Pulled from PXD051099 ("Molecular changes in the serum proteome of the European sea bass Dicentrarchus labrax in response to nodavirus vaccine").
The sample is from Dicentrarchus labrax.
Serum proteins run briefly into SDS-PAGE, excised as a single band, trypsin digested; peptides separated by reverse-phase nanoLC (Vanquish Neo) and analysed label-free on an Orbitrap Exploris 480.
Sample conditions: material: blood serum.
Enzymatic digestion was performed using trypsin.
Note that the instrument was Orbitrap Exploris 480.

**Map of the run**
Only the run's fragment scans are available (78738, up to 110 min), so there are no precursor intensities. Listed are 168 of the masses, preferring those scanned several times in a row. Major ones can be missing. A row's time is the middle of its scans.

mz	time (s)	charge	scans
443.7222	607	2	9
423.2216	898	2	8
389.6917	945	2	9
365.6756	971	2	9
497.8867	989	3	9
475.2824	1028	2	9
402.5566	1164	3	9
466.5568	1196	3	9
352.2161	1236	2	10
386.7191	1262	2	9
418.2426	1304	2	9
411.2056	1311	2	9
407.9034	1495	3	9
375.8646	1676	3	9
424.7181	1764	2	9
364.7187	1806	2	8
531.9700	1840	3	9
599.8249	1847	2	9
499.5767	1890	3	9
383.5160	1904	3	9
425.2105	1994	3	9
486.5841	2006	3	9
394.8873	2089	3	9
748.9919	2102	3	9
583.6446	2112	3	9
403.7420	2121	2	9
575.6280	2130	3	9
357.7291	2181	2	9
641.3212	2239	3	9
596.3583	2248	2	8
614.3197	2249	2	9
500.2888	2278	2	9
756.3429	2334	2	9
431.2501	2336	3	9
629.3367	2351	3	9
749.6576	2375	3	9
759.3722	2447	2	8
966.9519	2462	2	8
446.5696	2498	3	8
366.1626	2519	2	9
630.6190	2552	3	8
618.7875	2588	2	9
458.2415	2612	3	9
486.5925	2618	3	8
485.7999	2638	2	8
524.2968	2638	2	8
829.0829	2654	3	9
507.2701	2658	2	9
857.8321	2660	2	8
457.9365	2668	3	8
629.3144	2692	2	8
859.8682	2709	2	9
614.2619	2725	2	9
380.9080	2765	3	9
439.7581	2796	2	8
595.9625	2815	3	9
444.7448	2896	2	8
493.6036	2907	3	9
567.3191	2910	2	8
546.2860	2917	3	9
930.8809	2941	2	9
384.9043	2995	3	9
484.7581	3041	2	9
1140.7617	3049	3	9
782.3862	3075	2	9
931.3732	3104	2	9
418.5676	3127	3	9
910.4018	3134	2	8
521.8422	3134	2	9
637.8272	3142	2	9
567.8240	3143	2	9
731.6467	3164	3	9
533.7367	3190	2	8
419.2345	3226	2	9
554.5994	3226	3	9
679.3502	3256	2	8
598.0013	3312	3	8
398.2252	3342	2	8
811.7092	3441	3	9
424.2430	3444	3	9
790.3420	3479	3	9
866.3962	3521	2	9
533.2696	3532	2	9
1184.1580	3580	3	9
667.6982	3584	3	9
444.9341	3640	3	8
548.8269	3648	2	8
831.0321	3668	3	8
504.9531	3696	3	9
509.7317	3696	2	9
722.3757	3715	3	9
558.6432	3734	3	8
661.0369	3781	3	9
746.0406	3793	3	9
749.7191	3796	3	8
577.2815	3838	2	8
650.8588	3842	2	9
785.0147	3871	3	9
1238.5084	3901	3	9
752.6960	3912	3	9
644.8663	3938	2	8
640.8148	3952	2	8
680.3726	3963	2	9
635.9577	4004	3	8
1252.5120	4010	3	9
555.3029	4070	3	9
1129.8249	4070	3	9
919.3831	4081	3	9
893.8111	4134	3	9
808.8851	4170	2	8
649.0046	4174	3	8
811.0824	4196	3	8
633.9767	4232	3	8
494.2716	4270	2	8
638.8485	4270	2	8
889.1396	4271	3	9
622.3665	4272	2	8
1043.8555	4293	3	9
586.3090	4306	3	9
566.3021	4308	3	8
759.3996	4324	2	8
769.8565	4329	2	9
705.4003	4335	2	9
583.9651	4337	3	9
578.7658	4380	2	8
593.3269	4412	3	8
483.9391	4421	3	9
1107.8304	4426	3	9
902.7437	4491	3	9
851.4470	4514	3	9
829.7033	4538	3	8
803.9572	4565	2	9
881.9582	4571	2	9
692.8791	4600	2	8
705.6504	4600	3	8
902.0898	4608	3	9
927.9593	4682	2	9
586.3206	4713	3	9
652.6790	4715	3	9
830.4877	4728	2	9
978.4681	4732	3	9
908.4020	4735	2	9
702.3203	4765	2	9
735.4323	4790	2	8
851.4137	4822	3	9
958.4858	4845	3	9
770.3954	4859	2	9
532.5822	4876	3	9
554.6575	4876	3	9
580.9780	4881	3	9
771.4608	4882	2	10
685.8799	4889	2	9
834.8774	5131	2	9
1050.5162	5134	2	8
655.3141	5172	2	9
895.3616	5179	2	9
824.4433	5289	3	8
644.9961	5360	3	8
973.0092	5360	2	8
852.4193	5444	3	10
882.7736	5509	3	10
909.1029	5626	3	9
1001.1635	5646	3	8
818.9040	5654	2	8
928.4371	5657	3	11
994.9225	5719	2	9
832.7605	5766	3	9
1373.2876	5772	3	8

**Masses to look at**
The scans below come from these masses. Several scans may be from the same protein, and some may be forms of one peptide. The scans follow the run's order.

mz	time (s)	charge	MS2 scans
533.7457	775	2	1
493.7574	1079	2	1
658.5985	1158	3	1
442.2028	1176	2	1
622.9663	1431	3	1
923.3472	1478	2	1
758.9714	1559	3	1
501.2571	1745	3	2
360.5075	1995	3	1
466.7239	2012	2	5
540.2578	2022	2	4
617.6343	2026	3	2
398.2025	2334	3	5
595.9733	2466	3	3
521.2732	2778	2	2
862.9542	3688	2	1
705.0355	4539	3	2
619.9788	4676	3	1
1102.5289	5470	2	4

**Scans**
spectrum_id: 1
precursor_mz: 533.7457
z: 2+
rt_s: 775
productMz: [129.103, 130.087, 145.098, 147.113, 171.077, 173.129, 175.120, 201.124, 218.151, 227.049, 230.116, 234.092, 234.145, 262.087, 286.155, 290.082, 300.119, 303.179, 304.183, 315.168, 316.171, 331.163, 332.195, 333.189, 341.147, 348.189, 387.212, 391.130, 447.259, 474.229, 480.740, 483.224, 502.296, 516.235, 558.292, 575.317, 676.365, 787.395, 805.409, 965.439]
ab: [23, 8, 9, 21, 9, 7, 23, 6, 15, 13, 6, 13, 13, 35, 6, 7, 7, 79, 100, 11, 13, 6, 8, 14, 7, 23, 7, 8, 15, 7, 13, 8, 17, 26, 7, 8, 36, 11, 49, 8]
Peaks accounted for: 147.113 (y1 +K); 234.145 (y2 +S); 348.189 (y3 +N); 447.259 (y4 +V); 575.317 (y5 +Q); 676.365 (y6 +T); 805.409 (y7 +E); 965.439 (y8 +C(+57.02)); 483.224 (y8++); 262.087 (b2 +TC(+57.02)); 391.130 (b3 +E); 129.103 (y1-H2O); 130.087 (y1-NH3); 331.163 (y3-NH3); 558.292 (y5-NH3); 787.395 (y7-H2O); 234.092 (a2)
Proposed peptide: TC(+57.02)ETQVNSK (confidence 0.99)
Source protein: Complement component c3-1 (C3, F8R8R0)

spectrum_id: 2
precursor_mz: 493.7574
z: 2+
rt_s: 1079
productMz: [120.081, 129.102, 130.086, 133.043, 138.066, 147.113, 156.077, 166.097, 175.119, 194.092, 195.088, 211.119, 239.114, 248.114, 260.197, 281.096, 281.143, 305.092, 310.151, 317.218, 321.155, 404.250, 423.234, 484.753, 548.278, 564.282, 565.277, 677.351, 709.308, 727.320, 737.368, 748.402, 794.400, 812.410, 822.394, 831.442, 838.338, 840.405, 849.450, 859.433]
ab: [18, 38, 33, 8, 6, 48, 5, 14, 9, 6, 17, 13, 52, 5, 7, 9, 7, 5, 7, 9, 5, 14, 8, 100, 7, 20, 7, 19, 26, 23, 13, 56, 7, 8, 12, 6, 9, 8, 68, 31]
Peaks accounted for: 147.113 (y1 +K); 260.197 (y2 +I); 317.218 (y3 +G); 404.250 (y4 +S); 564.282 (y5 +C(+57.02)); 748.402 (y7 +AI); 849.450 (y8 +T); 239.114 (b2 +HT); 310.151 (b3 +A); 423.234 (b4 +I); 727.320 (b7 +C(+57.02)SG); 840.405 (b8 +I); 129.102 (y1-H2O); 130.086 (y1-NH3); 831.442 (y8-H2O); 709.308 (b7-H2O); 822.394 (b8-H2O); 211.119 (a2); 812.410 (a8); 484.753 (precursor-H2O++); 305.092 (internal-C(+57.02)SG); 133.043 (imm(C(cam)))
Proposed peptide: HTAIC(+57.02)SGIK (confidence 0.99)
Source protein: Complement component c3-1 (C3, F8R8R0)

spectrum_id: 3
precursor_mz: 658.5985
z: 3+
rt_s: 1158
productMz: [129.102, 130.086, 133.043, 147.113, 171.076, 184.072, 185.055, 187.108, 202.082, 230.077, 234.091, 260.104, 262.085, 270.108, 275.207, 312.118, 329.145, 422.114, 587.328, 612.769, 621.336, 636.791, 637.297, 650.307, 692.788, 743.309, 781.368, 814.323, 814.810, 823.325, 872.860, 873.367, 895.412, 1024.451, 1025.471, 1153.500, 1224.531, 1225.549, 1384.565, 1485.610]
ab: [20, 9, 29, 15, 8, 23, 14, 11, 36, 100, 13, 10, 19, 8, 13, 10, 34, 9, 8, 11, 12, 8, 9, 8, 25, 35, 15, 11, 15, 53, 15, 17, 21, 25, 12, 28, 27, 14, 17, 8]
Peaks accounted for: 147.113 (y1 +K); 275.207 (y2 +K); 621.336 (y5 +SMQ); 781.368 (y6 +C(+57.02)); 895.412 (y7 +N); 1024.451 (y8 +E); 1153.500 (y9 +E); 1224.531 (y10 +A); 612.769 (y10++); 1384.565 (y11 +C(+57.02)); 692.788 (y11++); 1485.610 (y12 +T); 743.309 (y12++); 823.325 (y13++ +C(+57.02)); 872.860 (y14++ +V); 230.077 (b2 +ND); 329.145 (b3 +V); 129.102 (y1-H2O); 130.086 (y1-NH3); 814.323 (y13-H2O++); 814.810 (y13-NH3++); 312.118 (b3-NH3); 202.082 (a2); 234.091 (internal-C(+57.02)T-CO); 260.104 (internal-VC(+57.02)); 262.085 (internal-C(+57.02)T); 422.114 (internal-C(+57.02)TC(+57.02)); 133.043 (imm(C(cam))); 873.367 (y14++ isotope)
Proposed peptide: NDVC(+57.02)TC(+57.02)AEENC(+57.02)SMQKK (confidence 0.99)
Source protein: Complement component c3-1 (C3, F8R8R0)

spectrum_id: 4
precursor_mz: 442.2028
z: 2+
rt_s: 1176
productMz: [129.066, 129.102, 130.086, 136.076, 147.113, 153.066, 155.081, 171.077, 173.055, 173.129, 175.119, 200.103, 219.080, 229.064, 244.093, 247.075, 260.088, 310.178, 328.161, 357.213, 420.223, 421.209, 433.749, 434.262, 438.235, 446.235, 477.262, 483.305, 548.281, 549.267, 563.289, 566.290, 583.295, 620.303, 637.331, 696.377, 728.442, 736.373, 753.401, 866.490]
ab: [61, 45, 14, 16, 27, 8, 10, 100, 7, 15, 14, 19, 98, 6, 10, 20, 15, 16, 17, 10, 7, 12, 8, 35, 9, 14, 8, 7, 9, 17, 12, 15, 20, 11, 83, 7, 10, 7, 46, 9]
Peaks accounted for: 147.113 (y1 +K); 310.178 (y2 +Y); 438.235 (y3 +Q); 566.290 (y4 +Q); 637.331 (y5 +A); 247.075 (b2 +DM); 129.102 (y1-H2O); 130.086 (y1-NH3); 420.223 (y3-H2O); 421.209 (y3-NH3); 548.281 (y4-H2O); 549.267 (y4-NH3); 620.303 (y5-NH3); 229.064 (b2-H2O); 219.080 (a2); 328.161 (internal-AQQ); 136.076 (imm(Y))
Proposed peptide: DMAQQYK (confidence 0.99)
Source protein: Complement component c3-1 (C3, F8R8R0)
Looks chimeric with: GAAGDSLGLHNGQK/3 at m/z 442.22, with 129.066 (b2); 200.103 (b3); 446.235 (y4); 583.295 (y5); 696.377 (y6); 753.401 (y7); 866.490 (y8)

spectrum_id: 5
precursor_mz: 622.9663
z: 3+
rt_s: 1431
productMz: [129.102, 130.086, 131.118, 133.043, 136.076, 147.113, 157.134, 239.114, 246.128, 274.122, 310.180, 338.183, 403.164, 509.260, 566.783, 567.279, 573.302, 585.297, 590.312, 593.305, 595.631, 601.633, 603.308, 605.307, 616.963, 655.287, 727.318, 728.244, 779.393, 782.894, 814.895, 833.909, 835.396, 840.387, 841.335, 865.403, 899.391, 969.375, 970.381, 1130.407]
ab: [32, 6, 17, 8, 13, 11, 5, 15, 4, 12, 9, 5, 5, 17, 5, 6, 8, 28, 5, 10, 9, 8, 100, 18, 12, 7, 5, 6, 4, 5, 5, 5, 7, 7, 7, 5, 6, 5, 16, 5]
Against scan 2, this peptide measures about 880.38 Da heavier. The peaks in common include that scan's b2, b7, b8 and y1.
Peaks accounted for: 147.113 (y1 +K); 310.180 (y2 +Y); 899.391 (y7); 814.895 (y14++); 865.403 (y15++ +T); 239.114 (b2 +HT); 727.318 (b7); 840.387 (b8 +I); 129.102 (y1-H2O); 130.086 (y1-NH3); 835.396 (y7-CH4SO); 782.894 (y14-CH4SO++); 601.633 (precursor-CH4SO+++); 616.963 (precursor-H2O+++); 133.043 (imm(C(cam))); 136.076 (imm(Y))
Proposed peptide: HTAIC(+57.02)SGIKDM(+15.99)AQQYK (confidence 0.90)
Source protein: Complement component c3-1 (C3, F8R8R0)

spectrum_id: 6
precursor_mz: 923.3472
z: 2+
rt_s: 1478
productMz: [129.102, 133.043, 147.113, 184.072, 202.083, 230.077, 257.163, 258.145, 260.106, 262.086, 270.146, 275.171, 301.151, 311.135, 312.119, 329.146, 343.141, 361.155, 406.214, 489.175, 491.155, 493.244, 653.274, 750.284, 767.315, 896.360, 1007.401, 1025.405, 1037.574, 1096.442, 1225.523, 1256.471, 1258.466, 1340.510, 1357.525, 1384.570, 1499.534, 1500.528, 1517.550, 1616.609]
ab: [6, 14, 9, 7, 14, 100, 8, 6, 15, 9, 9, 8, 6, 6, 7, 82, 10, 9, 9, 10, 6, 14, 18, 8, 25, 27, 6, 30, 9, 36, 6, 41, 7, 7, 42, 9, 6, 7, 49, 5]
Relative to scan 3, the neutral mass is about 128.09 Da lighter. Recurring here: that scan's b2, b3 and y1. Shifted by that mass: that scan's y5 to 493.244 (y4 here), y6 to 653.274 (y5 here), y7 to 767.315 (y6 here), y8 to 896.360 (y7 here), y9 to 1025.405 (y8 here).
Peaks accounted for: 147.113 (y1 +K); 275.171 (y2 +Q); 406.214 (y3 +M); 493.244 (y4 +S); 653.274 (y5 +C(+57.02)); 767.315 (y6 +N); 896.360 (y7 +E); 1025.405 (y8 +E); 1096.442 (y9 +A); 1256.471 (y10 +C(+57.02)); 1357.525 (y11 +T); 1517.550 (y12 +C(+57.02)); 1616.609 (y13 +V); 230.077 (b2 +ND); 329.146 (b3 +V); 489.175 (b4 +C(+57.02)); 129.102 (y1-H2O); 257.163 (y2-H2O); 258.145 (y2-NH3); 750.284 (y6-NH3); 1007.401 (y8-H2O); 1499.534 (y12-H2O); 1500.528 (y12-NH3); 311.135 (b3-H2O); 312.119 (b3-NH3); 202.083 (a2); 301.151 (a3); 260.106 (internal-VC(+57.02)); 262.086 (internal-C(+57.02)T); 343.141 (internal-VC(+57.02)T-H2O); 361.155 (internal-VC(+57.02)T); 491.155 (internal-ENC(+57.02)S); 133.043 (imm(C(cam)))
Proposed peptide: NDVC(+57.02)TC(+57.02)AEENC(+57.02)SMQK (confidence 0.99)
Source protein: Complement component c3-1 (C3, F8R8R0)

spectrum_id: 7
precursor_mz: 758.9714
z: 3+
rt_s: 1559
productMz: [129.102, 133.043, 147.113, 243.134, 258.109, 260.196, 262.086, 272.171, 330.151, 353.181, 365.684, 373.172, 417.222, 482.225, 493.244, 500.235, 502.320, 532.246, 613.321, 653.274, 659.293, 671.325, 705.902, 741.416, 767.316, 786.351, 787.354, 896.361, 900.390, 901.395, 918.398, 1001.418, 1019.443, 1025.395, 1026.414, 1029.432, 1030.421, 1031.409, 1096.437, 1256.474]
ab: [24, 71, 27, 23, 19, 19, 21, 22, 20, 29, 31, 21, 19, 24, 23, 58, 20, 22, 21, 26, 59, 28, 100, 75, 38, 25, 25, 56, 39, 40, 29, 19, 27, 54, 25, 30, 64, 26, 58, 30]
Relative to scan 6, the neutral mass is about 429.21 Da heavier. Shared peaks include scan 6's y1, y4, y5, y6, y7, y8, y9 and y10. Shifted by that mass: scan 6's b2 to 659.293 (b5 here), b4 to 918.398 (b7 here).
Peaks accounted for: 147.113 (y1 +K); 493.244 (y4 +SMQ); 653.274 (y5 +C(+57.02)); 767.316 (y6 +N); 896.361 (y7 +E); 1025.395 (y8 +E); 1096.437 (y9 +A); 1256.474 (y10 +C(+57.02)); 659.293 (b5); 330.151 (b5++); 918.398 (b7 +VC(+57.02)); 1019.443 (b8 +T); 129.102 (y1-H2O); 900.390 (b7-H2O); 1001.418 (b8-H2O); 133.043 (imm(C(cam))); 901.395 (b7-H2O isotope)
Proposed peptide: LC(+57.02)RNDVC(+57.02)TC(+57.02)AEENC(+57.02)SMQK (confidence 0.99)
Source protein: Complement component c3-1 (C3, F8R8R0)

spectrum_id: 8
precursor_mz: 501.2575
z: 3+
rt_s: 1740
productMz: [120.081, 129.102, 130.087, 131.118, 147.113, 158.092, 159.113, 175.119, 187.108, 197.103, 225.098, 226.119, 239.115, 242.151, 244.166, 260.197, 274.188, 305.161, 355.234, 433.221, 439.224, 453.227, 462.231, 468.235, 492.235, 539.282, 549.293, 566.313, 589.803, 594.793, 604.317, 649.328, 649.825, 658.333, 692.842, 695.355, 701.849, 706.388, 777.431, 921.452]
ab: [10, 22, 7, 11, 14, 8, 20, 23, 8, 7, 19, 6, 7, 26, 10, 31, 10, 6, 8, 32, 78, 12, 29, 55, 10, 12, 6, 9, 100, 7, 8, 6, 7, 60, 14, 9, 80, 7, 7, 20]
Peaks accounted for: 175.119 (y1 +R); 453.227 (y3 +MF); 566.313 (y4 +I); 695.355 (y5 +E); 921.452 (y7 +PE); 539.282 (y8++ +R); 589.803 (y9++ +T); 658.333 (y10++ +H); 439.224 (y10+++); 701.849 (y11++ +S); 468.235 (y11+++); 187.108 (b2 +VS); 158.092 (y1-NH3); 305.161 (y2-NH3); 649.328 (y10-H2O++); 649.825 (y10-NH3++); 692.842 (y11-H2O++); 159.113 (a2); 197.103 (internal-SH-CO); 225.098 (internal-SH); 239.115 (internal-HT); 120.081 (imm(F))
Proposed peptide: VSHTRPEEIMFR (confidence 0.99)
Source protein: Complement component c3-1 (C3, F8R8R0)

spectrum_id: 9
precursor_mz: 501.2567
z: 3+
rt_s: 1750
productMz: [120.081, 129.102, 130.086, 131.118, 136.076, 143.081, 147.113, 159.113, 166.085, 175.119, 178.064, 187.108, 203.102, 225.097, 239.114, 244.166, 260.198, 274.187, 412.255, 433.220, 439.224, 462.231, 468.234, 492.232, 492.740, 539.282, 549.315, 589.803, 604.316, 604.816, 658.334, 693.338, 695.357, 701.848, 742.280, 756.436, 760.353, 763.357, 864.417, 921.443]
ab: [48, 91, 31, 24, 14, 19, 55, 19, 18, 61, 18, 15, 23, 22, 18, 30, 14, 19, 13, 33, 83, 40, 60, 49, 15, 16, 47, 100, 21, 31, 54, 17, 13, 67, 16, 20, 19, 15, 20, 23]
The same precursor as scan 8 and at about the same time. The peaks in common include scan 8's y5, y7, y8++, y9++, y10++, y10+++, y11++ and y11+++.
Peaks accounted for: 175.119 (y1 +R); 695.357 (y5); 921.443 (y7 +PE); 539.282 (y8++ +R); 589.803 (y9++ +T); 658.334 (y10++ +H); 439.224 (y10+++); 701.848 (y11++ +S); 468.234 (y11+++); 187.108 (b2 +VS); 693.338 (y11-NH3++); 159.113 (a2); 120.081 (imm(F))
Proposed peptide: VSHTRPEEIMFR (confidence 0.99)
Source protein: Complement component c3-1 (C3, F8R8R0)

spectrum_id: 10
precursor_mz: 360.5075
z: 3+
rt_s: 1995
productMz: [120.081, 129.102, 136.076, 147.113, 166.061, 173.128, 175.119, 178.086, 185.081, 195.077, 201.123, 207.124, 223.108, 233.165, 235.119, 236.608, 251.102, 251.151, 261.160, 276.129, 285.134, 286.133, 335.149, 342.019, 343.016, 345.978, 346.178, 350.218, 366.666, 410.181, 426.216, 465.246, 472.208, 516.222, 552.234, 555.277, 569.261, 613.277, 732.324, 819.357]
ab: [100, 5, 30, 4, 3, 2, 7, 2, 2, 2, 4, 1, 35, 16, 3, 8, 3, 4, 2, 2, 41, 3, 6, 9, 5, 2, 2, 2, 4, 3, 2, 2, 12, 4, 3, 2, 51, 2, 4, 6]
Peaks accounted for: 175.119 (y1 +R); 335.149 (y2 +C(+57.02)); 472.208 (y3 +H); 236.608 (y3++); 569.261 (y4 +P); 285.134 (y4++); 732.324 (y5 +Y); 366.666 (y5++); 819.357 (y6 +S); 410.181 (y6++); 261.160 (b2 +FL); 552.234 (y4-NH3); 233.165 (a2); 173.128 (internal-LS-CO); 201.123 (internal-LS); 207.124 (internal-PH-CO); 223.108 (internal-SY-CO); 235.119 (internal-PH); 251.102 (internal-SY); 120.081 (imm(F)); 136.076 (imm(Y))
Proposed peptide: FLSYPHC(+57.02)R (confidence 0.99)
Source protein: Complement component c3-1 (C3, F8R8R0)

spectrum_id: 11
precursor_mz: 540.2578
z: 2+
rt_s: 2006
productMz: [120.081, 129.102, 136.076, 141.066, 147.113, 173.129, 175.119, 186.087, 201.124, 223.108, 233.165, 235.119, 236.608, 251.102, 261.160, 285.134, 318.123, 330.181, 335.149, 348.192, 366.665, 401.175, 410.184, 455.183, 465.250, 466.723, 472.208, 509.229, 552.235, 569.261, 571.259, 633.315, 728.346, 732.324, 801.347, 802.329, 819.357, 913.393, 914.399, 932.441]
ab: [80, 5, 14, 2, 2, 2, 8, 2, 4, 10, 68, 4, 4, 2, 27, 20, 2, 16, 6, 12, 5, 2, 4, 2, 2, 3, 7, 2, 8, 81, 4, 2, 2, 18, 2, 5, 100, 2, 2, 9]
Same neutral mass as scan 10, in a different charge state and at about the same time. The peaks in common include scan 10's y2, y3, y4, y4++, y5, y5++, y6 and y6++.
Peaks accounted for: 175.119 (y1 +R); 335.149 (y2 +C(+57.02)); 472.208 (y3 +H); 569.261 (y4 +P); 285.134 (y4++); 732.324 (y5 +Y); 366.665 (y5++); 819.357 (y6 +S); 410.184 (y6++); 932.441 (y7 +L); 466.723 (y7++); 261.160 (b2 +FL); 348.192 (b3 +S); 318.123 (y2-NH3); 455.183 (y3-NH3); 552.235 (y4-NH3); 801.347 (y6-H2O); 802.329 (y6-NH3); 401.175 (y6-H2O++); 330.181 (b3-H2O); 233.165 (a2); 173.129 (internal-LS-CO); 201.124 (internal-LS); 223.108 (internal-SY-CO); 235.119 (internal-PH); 251.102 (internal-SY); 120.081 (imm(F)); 136.076 (imm(Y))
Proposed peptide: FLSYPHC(+57.02)R (confidence 0.99)
Source protein: Complement component c3-1 (C3, F8R8R0)

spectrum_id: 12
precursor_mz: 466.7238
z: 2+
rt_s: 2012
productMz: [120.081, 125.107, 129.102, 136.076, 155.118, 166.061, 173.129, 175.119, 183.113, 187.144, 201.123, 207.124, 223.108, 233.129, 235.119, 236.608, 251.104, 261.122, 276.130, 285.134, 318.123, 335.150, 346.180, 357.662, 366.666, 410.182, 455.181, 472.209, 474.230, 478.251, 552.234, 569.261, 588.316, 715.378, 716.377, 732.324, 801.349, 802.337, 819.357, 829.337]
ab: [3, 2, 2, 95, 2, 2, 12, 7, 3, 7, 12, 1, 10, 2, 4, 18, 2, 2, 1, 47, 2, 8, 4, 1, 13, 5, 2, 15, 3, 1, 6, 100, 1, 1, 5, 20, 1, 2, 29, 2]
Relative to scan 10, the neutral mass is about 147.07 Da lighter. Shared peaks include scan 10's y2, y3, y4, y4++, y5, y5++, y6 and y6++.
Peaks accounted for: 175.119 (y1 +R); 335.150 (y2 +C(+57.02)); 472.209 (y3 +H); 569.261 (y4 +P); 285.134 (y4++); 732.324 (y5 +Y); 366.666 (y5++); 819.357 (y6 +S); 410.182 (y6++); 201.123 (b2 +LS); 318.123 (y2-NH3); 455.181 (y3-NH3); 552.234 (y4-NH3); 801.349 (y6-H2O); 802.337 (y6-NH3); 183.113 (b2-H2O); 346.180 (b3-H2O); 173.129 (a2); 207.124 (internal-PH-CO); 223.108 (internal-SY-CO); 233.129 (internal-YP-CO); 235.119 (internal-PH); 251.104 (internal-SY); 261.122 (internal-YP); 136.076 (imm(Y))
Proposed peptide: LSYPHC(+57.02)R (confidence 0.99)
Source protein: Complement component c3-1 (C3, F8R8R0)

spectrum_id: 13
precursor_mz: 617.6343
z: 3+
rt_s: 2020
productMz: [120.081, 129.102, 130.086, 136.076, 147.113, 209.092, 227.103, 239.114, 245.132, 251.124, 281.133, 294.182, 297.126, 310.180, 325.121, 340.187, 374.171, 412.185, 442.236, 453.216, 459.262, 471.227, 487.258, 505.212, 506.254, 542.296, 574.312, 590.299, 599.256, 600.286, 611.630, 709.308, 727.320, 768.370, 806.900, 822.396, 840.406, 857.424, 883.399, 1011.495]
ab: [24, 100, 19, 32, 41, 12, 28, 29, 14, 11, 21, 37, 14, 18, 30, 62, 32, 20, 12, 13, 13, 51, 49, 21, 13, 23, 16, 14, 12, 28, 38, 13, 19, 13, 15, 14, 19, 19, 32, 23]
Against scan 5, the neutral mass is about 16.00 Da lighter. Shared peaks include scan 5's b2, b7, b8, y1 and y2. Moved by the same mass, divided by the ion's charge: that scan's y7 to 883.399, y14++ to 806.900, y15++ to 857.424.
Peaks accounted for: 147.113 (y1 +K); 310.180 (y2 +Y); 768.370 (y6); 883.399 (y7 +D); 1011.495 (y8 +K); 506.254 (y8++); 806.900 (y14++); 857.424 (y15++ +T); 239.114 (b2 +HT); 727.320 (b7); 840.406 (b8 +I); 129.102 (y1-H2O); 130.086 (y1-NH3); 709.308 (b7-H2O); 822.396 (b8-H2O); 611.630 (precursor-H2O+++); 136.076 (imm(Y))
Proposed peptide: HTAIC(+57.02)SGIKDMAQQYK (confidence 0.99)
Source protein: Complement component c3-1 (C3, F8R8R0)

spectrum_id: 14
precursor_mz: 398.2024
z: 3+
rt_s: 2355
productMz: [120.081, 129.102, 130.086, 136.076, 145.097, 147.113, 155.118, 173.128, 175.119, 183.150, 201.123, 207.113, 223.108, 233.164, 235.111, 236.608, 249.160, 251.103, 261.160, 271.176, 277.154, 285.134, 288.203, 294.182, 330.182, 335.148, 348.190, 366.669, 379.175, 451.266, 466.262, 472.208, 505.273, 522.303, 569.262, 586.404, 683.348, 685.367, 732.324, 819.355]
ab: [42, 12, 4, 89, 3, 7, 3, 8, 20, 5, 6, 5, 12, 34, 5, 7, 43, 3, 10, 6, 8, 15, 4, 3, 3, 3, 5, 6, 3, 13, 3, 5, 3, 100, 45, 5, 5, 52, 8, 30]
Relative to scan 11, this peptide measures about 113.08 Da heavier. The peaks in common include scan 11's y1, y2, y3, y4, y4++, y5, y5++ and y6.
Peaks accounted for: 175.119 (y1 +R); 335.148 (y2 +C(+57.02)); 472.208 (y3 +H); 236.608 (y3++); 569.262 (y4 +P); 285.134 (y4++); 732.324 (y5 +Y); 366.669 (y5++); 819.355 (y6 +S); 261.160 (b2 +IF); 233.164 (a2); 173.128 (internal-LS-CO); 201.123 (internal-LS); 223.108 (internal-SY-CO); 251.103 (internal-SY); 330.182 (internal-FLS-H2O); 348.190 (internal-FLS); 120.081 (imm(F)); 136.076 (imm(Y))
Proposed peptide: IFLSYPHC(+57.02)R (confidence 0.99)
Source protein: Complement component c3-1 (C3, F8R8R0)

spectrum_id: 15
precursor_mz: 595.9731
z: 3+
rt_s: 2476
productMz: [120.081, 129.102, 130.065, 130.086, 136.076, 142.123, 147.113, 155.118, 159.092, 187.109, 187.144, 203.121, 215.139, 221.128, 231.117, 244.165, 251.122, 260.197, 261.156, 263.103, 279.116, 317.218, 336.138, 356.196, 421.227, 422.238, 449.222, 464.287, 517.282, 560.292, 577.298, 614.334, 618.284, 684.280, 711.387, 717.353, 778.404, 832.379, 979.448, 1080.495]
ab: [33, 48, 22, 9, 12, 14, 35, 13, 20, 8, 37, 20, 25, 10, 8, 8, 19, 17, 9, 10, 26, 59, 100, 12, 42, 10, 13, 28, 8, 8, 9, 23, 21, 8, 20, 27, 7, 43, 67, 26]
Peaks accounted for: 147.113 (y1 +K); 778.404 (y15++); 231.117 (b2 +VM); 129.102 (y1-H2O); 130.086 (y1-NH3); 187.109 (y2-NH3); 203.121 (a2)
Proposed peptide: VMEVIKEGNDDVGPVGK (confidence 0.60)
Source protein: Complement component c3-1 (C3, F8R8R0), if the peptide is right
Looks chimeric with: C(+57.02)LHDGTWSNPPPLC(+57.02)K/3 at m/z 594.61, with 517.282 (y4); 614.334 (y5); 684.280 (b6); 711.387 (y6)

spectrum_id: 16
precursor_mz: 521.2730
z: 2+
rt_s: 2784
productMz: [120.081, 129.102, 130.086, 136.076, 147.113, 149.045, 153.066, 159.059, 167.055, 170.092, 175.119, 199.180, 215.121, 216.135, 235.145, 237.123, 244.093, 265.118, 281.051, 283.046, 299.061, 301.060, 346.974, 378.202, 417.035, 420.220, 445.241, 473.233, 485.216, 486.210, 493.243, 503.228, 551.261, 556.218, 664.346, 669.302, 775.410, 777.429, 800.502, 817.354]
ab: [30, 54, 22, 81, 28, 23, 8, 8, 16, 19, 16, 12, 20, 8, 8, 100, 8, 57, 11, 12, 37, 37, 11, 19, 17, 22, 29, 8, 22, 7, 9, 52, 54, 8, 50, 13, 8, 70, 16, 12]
Peaks accounted for: 175.119 (y1 +R); 420.220 (y4 +GTS); 551.261 (y5 +M); 664.346 (y6 +I); 777.429 (y7 +L); 265.118 (b2 +TY); 378.202 (b3 +L); 237.123 (a2); 136.076 (imm(Y))
Proposed peptide: TYLIMGTSR (confidence 0.99)
Source protein: Complement component c3-1 (C3, F8R8R0)

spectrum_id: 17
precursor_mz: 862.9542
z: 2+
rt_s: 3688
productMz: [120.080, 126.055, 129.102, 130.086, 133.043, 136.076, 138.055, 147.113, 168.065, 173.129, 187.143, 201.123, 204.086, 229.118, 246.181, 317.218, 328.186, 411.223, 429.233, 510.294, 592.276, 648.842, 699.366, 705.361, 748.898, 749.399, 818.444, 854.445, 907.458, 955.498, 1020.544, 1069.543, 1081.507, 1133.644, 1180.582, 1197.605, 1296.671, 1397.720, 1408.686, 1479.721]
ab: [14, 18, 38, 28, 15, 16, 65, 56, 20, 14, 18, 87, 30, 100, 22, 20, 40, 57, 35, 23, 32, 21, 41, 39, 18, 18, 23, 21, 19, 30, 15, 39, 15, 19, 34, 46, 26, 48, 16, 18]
Peaks accounted for: 147.113 (y1 +K); 246.181 (y2 +V); 317.218 (y3 +A); 592.276 (y5 +C(+57.02)D); 705.361 (y6 +I); 818.444 (y7 +I); 955.498 (y8 +H); 1069.543 (y9 +N); 1197.605 (y10 +Q); 1296.671 (y11 +V); 648.842 (y11++); 1397.720 (y12 +T); 699.366 (y12++); 748.898 (y13++ +V); 229.118 (b2 +DL); 328.186 (b3 +V); 429.233 (b4 +T); 907.458 (b8); 1020.544 (b9 +I); 1408.686 (b12 +IC(+57.02)D); 1479.721 (b13 +A); 129.102 (y1-H2O); 130.086 (y1-NH3); 1180.582 (y10-NH3); 411.223 (b4-H2O); 510.294 (b5-H2O); 201.123 (a2); 854.445 (precursor-NH3++); 133.043 (imm(C(cam))); 749.399 (y13++ isotope)
Proposed peptide: DLVTVQNHIIC(+57.02)DAVK (confidence 0.75)

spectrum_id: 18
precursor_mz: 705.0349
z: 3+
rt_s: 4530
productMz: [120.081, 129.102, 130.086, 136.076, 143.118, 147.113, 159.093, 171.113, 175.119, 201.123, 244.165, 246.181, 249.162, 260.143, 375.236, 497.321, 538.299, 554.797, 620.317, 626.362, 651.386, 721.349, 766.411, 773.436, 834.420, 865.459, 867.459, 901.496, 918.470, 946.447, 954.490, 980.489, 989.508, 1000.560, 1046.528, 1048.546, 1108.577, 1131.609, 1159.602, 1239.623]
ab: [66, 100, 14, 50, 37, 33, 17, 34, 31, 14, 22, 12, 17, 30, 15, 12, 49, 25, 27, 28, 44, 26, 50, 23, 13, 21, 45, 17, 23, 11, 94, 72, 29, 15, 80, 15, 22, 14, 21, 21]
Peaks accounted for: 175.119 (y1 +R); 375.236 (y3 +TV); 538.299 (y4 +Y); 651.386 (y5 +I); 766.411 (y6 +D); 867.459 (y7 +T); 954.490 (y8 +S); 1239.623 (y11 +DGL); 620.317 (y11++); 497.321 (b4); 249.162 (b4++); 626.362 (b5 +E); 773.436 (b6 +F); 989.508 (b8 +TD); 1046.528 (b9 +G); 1159.602 (b10 +L); 120.081 (b2-NH3++); 143.118 (internal-GL-CO); 171.113 (internal-GL); 201.123 (internal-LS); 136.076 (imm(Y))
Proposed peptide: VRLQEFTDGLSTDIYTVR (confidence 0.99)
Source protein: Complement component c3-1 (C3, F8R8R0)

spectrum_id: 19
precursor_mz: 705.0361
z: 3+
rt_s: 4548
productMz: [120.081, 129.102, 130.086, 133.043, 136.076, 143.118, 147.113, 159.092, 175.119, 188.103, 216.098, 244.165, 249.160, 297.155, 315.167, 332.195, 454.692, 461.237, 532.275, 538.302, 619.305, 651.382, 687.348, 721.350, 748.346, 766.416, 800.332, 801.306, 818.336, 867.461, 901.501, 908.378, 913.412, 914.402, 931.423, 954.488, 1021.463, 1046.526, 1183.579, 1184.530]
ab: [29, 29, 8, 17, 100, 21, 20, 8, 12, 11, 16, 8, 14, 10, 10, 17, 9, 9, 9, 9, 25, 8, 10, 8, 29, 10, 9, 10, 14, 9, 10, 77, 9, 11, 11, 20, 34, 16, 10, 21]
Same precursor as scan 18 and at about the same time. The peaks in common include that scan's b4++, b9, y1, y4, y5, y6, y7 and y8.
Peaks accounted for: 175.119 (y1 +R); 538.302 (y4 +YTV); 651.382 (y5 +I); 766.416 (y6 +D); 867.461 (y7 +T); 954.488 (y8 +S); 249.160 (b4++); 1046.526 (b9); 120.081 (b2-NH3++); 136.076 (imm(Y))
Proposed peptide: VRLQEFTDGLSTDIYTVR (confidence 0.90)
Source protein: Complement component c3-1 (C3, F8R8R0)
Looks chimeric with: NTVMEDAGLYIC(+57.02)ESAEGQK/3 at m/z 705.65, with 147.113 (y1); 216.098 (b2); 315.167 (b3); 332.195 (y3); 461.237 (y4); 532.275 (y5); 619.305 (y6); 748.346 (y7); 818.336 (b8); 908.378 (y8); 931.423 (b9); 1021.463 (y9); 1184.530 (y10)

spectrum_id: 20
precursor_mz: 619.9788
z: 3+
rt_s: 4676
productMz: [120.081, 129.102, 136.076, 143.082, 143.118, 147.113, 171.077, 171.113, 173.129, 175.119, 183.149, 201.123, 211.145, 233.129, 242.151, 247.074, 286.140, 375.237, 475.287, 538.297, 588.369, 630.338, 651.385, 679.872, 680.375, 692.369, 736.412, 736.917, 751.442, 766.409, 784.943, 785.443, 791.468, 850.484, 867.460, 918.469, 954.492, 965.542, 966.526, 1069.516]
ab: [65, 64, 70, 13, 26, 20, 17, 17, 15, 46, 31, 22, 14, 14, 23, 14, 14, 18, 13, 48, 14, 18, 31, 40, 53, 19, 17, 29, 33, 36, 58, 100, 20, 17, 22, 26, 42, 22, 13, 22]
Compared with scan 18, the neutral mass is about 255.17 Da lighter. Shared peaks include scan 18's y1, y3, y4, y5, y6, y7 and y8. Shifted by that mass: that scan's b4 to 242.151 (b2 here).
Peaks accounted for: 175.119 (y1 +R); 375.237 (y3 +TV); 538.297 (y4 +Y); 651.385 (y5 +I); 766.409 (y6 +D); 867.460 (y7 +T); 954.492 (y8 +S); 242.151 (b2 +LQ); 286.140 (internal-DGL); 120.081 (imm(F)); 136.076 (imm(Y))
Proposed peptide: LQEFTDGLSTDIYTVR (confidence 0.99)
Source protein: Complement component c3-1 (C3, F8R8R0)

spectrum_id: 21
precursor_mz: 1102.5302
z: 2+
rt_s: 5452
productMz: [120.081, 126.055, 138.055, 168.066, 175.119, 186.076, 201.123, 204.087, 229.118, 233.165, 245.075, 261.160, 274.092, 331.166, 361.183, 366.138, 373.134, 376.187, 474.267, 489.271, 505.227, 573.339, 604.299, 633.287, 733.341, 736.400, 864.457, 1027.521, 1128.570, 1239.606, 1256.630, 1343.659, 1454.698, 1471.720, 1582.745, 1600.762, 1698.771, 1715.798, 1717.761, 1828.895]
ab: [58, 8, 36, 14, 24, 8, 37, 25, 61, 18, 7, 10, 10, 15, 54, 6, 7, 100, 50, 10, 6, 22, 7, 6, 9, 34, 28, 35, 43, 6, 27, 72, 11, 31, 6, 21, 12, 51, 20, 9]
Peaks accounted for: 175.119 (y1 +R); 361.183 (y3 +GE); 474.267 (y4 +L); 573.339 (y5 +V); 736.400 (y6 +Y); 864.457 (y7 +Q); 1027.521 (y8 +Y); 1128.570 (y9 +T); 1256.630 (y10 +Q); 1343.659 (y11 +S); 1471.720 (y12 +Q); 1600.762 (y13 +E); 1715.798 (y14 +D); 229.118 (b2 +DI); 376.187 (b3 +F); 489.271 (b4 +I); 604.299 (b5 +D); 733.341 (b6 +E); 1239.606 (y10-NH3); 1454.698 (y12-NH3); 1582.745 (y13-H2O); 1698.771 (y14-NH3); 201.123 (a2); 233.165 (internal-IF-CO); 245.075 (internal-DE); 261.160 (internal-IF); 373.134 (internal-DEQ); 505.227 (internal-FIDE); 120.081 (imm(F))
Proposed peptide: DIFIDEQSQTYQYVLGER (confidence 0.99)
Source protein: Complement component c3-1 (C3, F8R8R0)

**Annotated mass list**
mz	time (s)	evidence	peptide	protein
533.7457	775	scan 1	TC(+57.02)ETQVNSK	Complement component c3-1 (F8R8R0)
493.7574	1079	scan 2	HTAIC(+57.02)SGIK	Complement component c3-1 (F8R8R0)
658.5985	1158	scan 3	NDVC(+57.02)TC(+57.02)AEENC(+57.02)SMQKK	Complement component c3-1 (F8R8R0)
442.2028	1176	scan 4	DMAQQYK	Complement component c3-1 (F8R8R0)
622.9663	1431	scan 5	HTAIC(+57.02)SGIKDM(+15.99)AQQYK	Complement component c3-1 (F8R8R0)
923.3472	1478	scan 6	NDVC(+57.02)TC(+57.02)AEENC(+57.02)SMQK	Complement component c3-1 (F8R8R0)
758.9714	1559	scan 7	LC(+57.02)RNDVC(+57.02)TC(+57.02)AEENC(+57.02)SMQK	Complement component c3-1 (F8R8R0)
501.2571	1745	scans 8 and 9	VSHTRPEEIMFR	Complement component c3-1 (F8R8R0)
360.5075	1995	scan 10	FLSYPHC(+57.02)R	Complement component c3-1 (F8R8R0)
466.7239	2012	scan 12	LSYPHC(+57.02)R	Complement component c3-1 (F8R8R0)
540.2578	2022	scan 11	FLSYPHC(+57.02)R	Complement component c3-1 (F8R8R0)
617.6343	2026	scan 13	HTAIC(+57.02)SGIKDMAQQYK	Complement component c3-1 (F8R8R0)
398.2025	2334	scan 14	IFLSYPHC(+57.02)R	Complement component c3-1 (F8R8R0)
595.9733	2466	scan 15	VMEVIKEGNDDVGPVGK (uncertain)	Complement component c3-1 (F8R8R0), if the peptide is right
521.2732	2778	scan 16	TYLIMGTSR	Complement component c3-1 (F8R8R0)
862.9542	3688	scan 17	DLVTVQNHIIC(+57.02)DAVK (uncertain)	-
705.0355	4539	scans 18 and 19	VRLQEFTDGLSTDIYTVR	Complement component c3-1 (F8R8R0)
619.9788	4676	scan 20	LQEFTDGLSTDIYTVR	Complement component c3-1 (F8R8R0)
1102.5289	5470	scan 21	DIFIDEQSQTYQYVLGER	Complement component c3-1 (F8R8R0)

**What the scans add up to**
- Scans 1, 2, 3, 4, 5, 6, 7, 8, 9, 10, 11, 12, 13, 14, 16, 18, 19, 20 and 21: 15 peptides of Complement component c3-1 (C3, F8R8R0). These scans cover residues 1434-1445, 1489-1507, 1519-1527, 1534-1551, 1571-1579, 1589-1615 and 1632-1647 of its 1653 residues. Scan 15 may belong here too.